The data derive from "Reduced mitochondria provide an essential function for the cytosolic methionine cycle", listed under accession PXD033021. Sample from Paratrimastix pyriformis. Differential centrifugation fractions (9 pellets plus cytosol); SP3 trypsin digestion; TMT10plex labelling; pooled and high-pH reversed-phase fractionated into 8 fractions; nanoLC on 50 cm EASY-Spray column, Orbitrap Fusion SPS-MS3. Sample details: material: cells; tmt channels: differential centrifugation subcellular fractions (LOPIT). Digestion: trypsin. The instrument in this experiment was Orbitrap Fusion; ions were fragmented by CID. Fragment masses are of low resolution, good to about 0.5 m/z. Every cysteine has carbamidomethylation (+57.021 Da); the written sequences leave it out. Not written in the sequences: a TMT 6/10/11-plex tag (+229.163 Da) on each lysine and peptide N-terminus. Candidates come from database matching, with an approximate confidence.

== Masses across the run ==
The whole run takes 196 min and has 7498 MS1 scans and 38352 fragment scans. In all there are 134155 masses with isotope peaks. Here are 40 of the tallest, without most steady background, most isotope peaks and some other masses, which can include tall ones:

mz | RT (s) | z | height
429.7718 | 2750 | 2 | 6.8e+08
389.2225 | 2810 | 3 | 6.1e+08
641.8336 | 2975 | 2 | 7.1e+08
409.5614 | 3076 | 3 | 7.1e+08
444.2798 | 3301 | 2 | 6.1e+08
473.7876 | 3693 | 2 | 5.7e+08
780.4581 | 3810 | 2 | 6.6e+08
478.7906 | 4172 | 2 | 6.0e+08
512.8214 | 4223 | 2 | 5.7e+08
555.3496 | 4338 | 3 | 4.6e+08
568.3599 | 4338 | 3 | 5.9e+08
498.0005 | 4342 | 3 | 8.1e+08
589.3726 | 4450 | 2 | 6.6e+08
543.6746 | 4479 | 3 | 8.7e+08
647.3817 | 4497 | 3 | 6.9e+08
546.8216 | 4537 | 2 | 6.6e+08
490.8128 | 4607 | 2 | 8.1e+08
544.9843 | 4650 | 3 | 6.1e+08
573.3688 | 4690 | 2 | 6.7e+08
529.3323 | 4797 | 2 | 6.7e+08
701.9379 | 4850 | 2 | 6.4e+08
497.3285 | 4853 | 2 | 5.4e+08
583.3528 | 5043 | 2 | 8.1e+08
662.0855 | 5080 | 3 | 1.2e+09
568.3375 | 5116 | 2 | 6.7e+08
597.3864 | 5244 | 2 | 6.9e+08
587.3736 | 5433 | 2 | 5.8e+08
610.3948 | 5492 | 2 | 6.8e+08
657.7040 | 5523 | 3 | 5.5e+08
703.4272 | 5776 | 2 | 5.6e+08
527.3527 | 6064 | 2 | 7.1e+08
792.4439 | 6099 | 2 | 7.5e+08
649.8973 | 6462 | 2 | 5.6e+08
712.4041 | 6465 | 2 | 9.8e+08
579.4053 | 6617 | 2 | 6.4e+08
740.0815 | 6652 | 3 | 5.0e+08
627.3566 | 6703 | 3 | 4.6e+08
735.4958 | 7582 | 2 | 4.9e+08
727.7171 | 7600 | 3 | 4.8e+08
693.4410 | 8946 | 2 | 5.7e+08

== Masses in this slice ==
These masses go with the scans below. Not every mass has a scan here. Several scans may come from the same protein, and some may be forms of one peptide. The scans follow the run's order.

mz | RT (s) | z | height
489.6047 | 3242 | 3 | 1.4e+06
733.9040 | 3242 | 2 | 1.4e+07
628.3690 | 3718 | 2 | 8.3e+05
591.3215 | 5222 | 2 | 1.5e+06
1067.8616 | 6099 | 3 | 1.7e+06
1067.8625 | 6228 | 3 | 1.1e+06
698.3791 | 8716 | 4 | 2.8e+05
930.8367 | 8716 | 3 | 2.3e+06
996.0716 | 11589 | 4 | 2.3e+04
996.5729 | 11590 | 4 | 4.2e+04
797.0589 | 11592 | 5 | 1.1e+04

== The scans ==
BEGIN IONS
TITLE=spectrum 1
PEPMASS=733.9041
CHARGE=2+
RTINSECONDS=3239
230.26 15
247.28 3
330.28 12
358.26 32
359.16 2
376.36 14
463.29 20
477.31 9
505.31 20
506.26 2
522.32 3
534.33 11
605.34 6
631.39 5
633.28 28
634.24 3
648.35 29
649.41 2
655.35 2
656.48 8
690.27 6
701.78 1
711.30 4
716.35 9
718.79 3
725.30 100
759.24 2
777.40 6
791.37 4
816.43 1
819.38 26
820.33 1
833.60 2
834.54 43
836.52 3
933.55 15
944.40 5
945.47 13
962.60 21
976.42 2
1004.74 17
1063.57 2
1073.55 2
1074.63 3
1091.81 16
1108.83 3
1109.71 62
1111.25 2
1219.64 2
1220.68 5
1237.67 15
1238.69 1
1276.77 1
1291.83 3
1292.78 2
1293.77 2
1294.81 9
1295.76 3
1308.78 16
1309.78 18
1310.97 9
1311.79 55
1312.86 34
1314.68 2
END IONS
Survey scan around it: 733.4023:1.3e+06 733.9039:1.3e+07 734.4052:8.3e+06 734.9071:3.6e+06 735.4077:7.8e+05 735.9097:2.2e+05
Peptide call: QFQGENASK
Probability correct: 99%
Lower-ranked matches: none close
From: Carbamate kinase (PAPYR_6208, A0ABQ8UFR7)
Assignments:
725.30	parent-H2O^2
1109.71	y8
834.54	y6
358.26	b1
648.35	y4
633.28	b3
819.38	b5
962.60	y7
505.31	b2
463.29	y2
1004.74	b7
1091.81	b8 or y8-H2O
933.55	b6
376.36	y1
945.47	y7-NH3
330.28	a1
534.33	y3
477.31	a2
690.27	b4
605.34	a3
777.40	y5
631.39	y4-NH3
634.24	b3 iso1
1074.63	b8-NH3
359.16	b1 iso1
506.26	b2 iso1
1073.55	b8-H2O
649.41	y4 iso1
820.33	b5 iso1

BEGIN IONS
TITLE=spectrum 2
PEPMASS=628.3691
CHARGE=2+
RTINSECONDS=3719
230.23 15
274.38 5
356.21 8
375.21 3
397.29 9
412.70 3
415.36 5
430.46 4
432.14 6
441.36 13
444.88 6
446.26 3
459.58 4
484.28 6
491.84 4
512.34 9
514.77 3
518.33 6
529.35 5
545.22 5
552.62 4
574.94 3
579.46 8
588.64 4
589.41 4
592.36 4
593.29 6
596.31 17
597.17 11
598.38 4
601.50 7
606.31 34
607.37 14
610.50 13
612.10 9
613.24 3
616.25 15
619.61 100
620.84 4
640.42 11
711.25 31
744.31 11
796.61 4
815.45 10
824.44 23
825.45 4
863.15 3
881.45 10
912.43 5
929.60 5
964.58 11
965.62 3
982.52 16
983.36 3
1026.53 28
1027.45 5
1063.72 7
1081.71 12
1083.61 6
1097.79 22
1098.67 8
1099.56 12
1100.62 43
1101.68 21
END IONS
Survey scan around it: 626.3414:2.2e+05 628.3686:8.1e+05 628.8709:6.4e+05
Peptide call: PNAQALGTVR
Probability correct: 99%
Lower-ranked matches: none close
From: Carbamate kinase (PAPYR_6208, A0ABQ8UFR7)
Assignments:
619.61	parent-H2O^2
711.25	b5
824.44	b6
982.52	b8
616.25	y6
441.36	b2
1081.71	b9
744.31	y7
640.42	b4
964.58	b8-H2O
815.45	y8
881.45	b7
512.34	b3
1063.72	b9-H2O
432.14	y4
484.28	a3
545.22	y5
929.60	y9
912.43	y9-NH3
825.45	b6 iso1
983.36	b8 iso1
375.21	y3

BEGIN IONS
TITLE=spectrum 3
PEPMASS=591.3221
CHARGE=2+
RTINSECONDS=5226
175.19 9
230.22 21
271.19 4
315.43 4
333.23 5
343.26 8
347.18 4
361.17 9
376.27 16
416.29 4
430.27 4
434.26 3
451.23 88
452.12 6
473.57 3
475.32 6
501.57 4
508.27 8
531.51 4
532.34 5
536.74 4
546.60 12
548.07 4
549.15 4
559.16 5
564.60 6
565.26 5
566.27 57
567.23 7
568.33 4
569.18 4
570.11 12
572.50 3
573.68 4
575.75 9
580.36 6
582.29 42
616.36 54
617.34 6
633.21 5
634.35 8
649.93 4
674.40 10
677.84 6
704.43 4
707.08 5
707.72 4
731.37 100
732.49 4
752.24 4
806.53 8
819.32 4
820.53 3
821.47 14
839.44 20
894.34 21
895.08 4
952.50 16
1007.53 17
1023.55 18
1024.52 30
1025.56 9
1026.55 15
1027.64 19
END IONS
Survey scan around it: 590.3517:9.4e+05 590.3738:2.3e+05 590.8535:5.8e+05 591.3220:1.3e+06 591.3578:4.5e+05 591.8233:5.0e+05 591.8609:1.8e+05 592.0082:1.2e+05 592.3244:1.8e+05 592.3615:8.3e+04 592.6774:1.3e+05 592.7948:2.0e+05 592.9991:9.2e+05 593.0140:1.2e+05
Peptide call: LSADDYLR
Probability correct: 99%
Lower-ranked matches: none close
From: t-SNARE coiled-coil homology domain-containing protein (PAPYR_1456, A0ABQ8URN9)
Assignments:
731.37	b5
451.23	y3
566.27	y4
616.36	b4
582.29	parent-H2O^2
894.34	b6
839.44	y7
1007.53	b7
821.47	y7-H2O
175.19	y1
343.26	b1
567.23	y4 iso1
452.12	y3 iso1
617.34	b4 iso1
430.27	b2
732.49	b5 iso1
271.19	y2-NH3
434.26	y3-NH3

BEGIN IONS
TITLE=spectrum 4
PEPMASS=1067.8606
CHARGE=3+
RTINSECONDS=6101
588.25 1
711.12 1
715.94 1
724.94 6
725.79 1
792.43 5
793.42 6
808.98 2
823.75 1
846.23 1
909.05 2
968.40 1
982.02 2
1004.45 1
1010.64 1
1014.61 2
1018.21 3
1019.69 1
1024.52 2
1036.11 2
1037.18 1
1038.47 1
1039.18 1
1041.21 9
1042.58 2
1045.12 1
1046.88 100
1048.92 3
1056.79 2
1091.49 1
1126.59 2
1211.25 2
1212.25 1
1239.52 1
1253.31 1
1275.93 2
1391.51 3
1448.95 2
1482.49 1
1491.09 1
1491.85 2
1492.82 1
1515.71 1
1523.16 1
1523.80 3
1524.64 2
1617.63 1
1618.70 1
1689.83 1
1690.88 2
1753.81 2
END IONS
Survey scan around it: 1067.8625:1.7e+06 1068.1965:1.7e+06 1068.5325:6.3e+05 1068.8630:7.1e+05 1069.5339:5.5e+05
Peptide call: QFQGENASKPVGNFLSEEEAM(+15.99)QMR
Probability correct: 45%
Lower-ranked matches: QFQGENASKPVGNFLSEEEAMQM(+15.99)R, 45%
From: Carbamate kinase (PAPYR_6208, A0ABQ8UFR7)
Assignments (best match):
1046.88	y16-H2O^2
724.94	b9^2

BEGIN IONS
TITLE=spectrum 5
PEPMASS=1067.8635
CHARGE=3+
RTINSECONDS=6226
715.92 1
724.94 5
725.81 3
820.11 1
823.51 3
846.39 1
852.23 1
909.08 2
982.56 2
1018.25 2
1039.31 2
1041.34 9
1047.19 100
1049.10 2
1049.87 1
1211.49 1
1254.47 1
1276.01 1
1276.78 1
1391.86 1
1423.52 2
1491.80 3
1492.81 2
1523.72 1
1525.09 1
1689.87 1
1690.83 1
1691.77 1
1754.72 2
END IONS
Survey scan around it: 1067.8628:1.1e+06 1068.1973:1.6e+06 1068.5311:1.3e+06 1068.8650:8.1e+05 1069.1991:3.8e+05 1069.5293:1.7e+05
Peptide call: QFQGENASKPVGNFLSEEEAM(+15.99)QMR
Probability correct: 30%
Lower-ranked matches: QFQGENASKPVGNFLSEEEAMQM(+15.99)R, 30%; another sequence or form, 40%
From: Carbamate kinase (PAPYR_6208, A0ABQ8UFR7), if the peptide is right
Assignments (best match):
1047.19	y16-H2O^2
724.94	b9^2

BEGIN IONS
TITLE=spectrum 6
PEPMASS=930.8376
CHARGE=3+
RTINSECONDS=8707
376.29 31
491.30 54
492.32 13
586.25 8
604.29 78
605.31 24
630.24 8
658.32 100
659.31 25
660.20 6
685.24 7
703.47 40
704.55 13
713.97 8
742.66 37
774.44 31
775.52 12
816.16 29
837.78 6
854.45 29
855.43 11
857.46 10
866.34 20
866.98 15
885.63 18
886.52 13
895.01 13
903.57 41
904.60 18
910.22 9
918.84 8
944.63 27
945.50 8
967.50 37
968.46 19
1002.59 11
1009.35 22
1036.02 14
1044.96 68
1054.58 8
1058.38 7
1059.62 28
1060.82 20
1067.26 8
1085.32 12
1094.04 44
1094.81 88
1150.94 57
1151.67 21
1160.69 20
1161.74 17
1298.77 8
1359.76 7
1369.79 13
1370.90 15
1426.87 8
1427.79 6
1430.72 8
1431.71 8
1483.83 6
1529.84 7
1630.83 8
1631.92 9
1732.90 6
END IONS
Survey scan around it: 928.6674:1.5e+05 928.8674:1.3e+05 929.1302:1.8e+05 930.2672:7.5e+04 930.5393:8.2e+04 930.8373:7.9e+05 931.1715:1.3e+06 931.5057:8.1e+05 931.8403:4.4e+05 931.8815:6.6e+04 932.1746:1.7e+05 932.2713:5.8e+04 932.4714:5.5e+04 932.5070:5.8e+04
Peptide call: SGGGGIPVISDEAGGFTGVEAVIDK
Probability correct: 99%
Lower-ranked matches: none close
From: Carbamate kinase (PAPYR_6208, A0ABQ8UFR7)
Assignments:
658.32	b6
604.29	y3
1044.96	b21^2
1150.94	b23^2
491.30	y2
1094.04	b22^2
903.57	y6
703.47	y4
967.50	b9
742.66	b15^2
774.44	y5
376.29	y1
816.16	b16^2
854.45	b8
1059.62	y8
944.63	b19^2
659.31	b6 iso1
605.31	y3 iso1
1151.67	b11-H2O
1060.82	y8 iso1
1160.69	y9
866.34	b17^2
968.46	b9 iso1
904.60	y6 iso1
1161.74	y9 iso1
1369.79	b13
492.32	y2 iso1
704.55	y4 iso1
895.01	b18^2
775.52	y5 iso1
1085.32	b22-H2O^2
855.43	b8 iso1
1002.59	y7
857.46	b17-H2O^2
1631.92	b16 iso1
1298.77	b12
1630.83	b16
1426.87	b14
1067.26	y19^2
586.25	y3-H2O
1054.58	b10
713.97	b14^2
685.24	b13^2
1483.83	b15
1427.79	b14 iso1

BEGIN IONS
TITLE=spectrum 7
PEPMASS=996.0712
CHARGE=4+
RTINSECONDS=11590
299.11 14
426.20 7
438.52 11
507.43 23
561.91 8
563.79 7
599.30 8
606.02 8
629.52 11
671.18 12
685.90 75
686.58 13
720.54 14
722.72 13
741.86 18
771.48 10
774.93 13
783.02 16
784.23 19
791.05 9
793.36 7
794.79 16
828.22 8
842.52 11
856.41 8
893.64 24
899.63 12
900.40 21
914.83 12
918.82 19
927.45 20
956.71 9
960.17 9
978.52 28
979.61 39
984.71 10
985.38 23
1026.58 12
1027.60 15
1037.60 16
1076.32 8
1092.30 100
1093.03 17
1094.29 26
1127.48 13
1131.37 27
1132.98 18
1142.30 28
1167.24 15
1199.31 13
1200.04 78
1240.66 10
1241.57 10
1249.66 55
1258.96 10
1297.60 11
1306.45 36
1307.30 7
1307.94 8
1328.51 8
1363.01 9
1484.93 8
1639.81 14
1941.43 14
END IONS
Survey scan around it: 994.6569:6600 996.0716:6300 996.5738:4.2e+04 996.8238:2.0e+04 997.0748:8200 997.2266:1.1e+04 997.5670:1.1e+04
Peptide call: LASAVGADVLMILTDVPAAIINYGKPNAQALGTVR
Probability correct: 90%
Lower-ranked matches: none close
From: Carbamate kinase (PAPYR_6208, A0ABQ8UFR7)
Assignments:
1092.30	y19^2
685.90	b12^2
1249.66	y22^2
1306.45	y23^2
507.43	b9^2
1132.98	b21^2 or y20-H2O^2
1199.31	y21^2
1026.58	y10
629.52	b11^2
1240.66	y22-H2O^2 or b11-NH3
771.48	a7
1363.01	y24^2
1076.32	b20^2
599.30	y6-NH3
1484.93	y26^2
563.79	b10^2

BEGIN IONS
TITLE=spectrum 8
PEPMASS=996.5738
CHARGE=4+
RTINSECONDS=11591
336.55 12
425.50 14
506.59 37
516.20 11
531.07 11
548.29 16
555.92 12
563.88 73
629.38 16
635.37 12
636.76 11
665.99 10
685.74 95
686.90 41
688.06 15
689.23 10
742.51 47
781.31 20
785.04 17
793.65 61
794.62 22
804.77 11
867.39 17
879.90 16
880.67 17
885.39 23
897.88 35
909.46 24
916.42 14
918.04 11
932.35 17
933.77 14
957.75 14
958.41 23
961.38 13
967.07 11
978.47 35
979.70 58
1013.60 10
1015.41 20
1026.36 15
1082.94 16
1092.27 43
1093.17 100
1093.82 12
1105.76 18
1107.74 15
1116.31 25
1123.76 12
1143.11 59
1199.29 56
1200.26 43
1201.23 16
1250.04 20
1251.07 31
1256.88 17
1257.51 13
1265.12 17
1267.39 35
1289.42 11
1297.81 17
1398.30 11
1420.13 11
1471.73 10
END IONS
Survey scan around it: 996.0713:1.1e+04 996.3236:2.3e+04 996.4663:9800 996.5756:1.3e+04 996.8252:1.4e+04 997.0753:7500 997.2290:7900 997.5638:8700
Peptide call: LASAVGADVLMILTDVPAAIINYGKPNAQALGTVR as its M+2 isotope
Probability correct: 60%
Lower-ranked matches: another sequence or form, 40%
From: Carbamate kinase (PAPYR_6208, A0ABQ8UFR7), if the peptide is right
Assignments:
563.88	b10^2
1199.29	y21^2
742.51	b13^2
1092.27	y19^2
1250.04	y22^2
1026.36	y10
1123.76	b21-H2O^2
1013.60	b9

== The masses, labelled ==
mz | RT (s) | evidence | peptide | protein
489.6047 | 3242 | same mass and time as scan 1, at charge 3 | QFQGENASK | Carbamate kinase (A0ABQ8UFR7)
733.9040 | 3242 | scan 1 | QFQGENASK | Carbamate kinase (A0ABQ8UFR7)
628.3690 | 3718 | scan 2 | PNAQALGTVR | Carbamate kinase (A0ABQ8UFR7)
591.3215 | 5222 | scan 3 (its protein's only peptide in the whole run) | LSADDYLR | t-SNARE coiled-coil homology domain-containing protein (A0ABQ8URN9) (rests on one peptide)
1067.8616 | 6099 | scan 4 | QFQGENASKPVGNFLSEEEAM(+15.99)QMR (site uncertain) | Carbamate kinase (A0ABQ8UFR7)
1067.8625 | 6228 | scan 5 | QFQGENASKPVGNFLSEEEAM(+15.99)QMR (only a guess) | Carbamate kinase (A0ABQ8UFR7), if the peptide is right
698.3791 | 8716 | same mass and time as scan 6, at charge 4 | SGGGGIPVISDEAGGFTGVEAVIDK | Carbamate kinase (A0ABQ8UFR7)
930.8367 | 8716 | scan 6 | SGGGGIPVISDEAGGFTGVEAVIDK | Carbamate kinase (A0ABQ8UFR7)
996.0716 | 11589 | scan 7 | LASAVGADVLMILTDVPAAIINYGKPNAQALGTVR | Carbamate kinase (A0ABQ8UFR7)
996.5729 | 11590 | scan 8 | LASAVGADVLMILTDVPAAIINYGKPNAQALGTVR as its M+2 isotope (uncertain) | Carbamate kinase (A0ABQ8UFR7), if the peptide is right
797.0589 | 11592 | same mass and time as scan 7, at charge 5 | LASAVGADVLMILTDVPAAIINYGKPNAQALGTVR | Carbamate kinase (A0ABQ8UFR7)

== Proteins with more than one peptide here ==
- Scans 1, 2, 4, 6 and 7: 5 peptides of Carbamate kinase (PAPYR_6208, A0ABQ8UFR7). These scans cover residues 124-147, 196-220 and 227-261 of its 319 residues. Scans 5 and 8 may belong here too.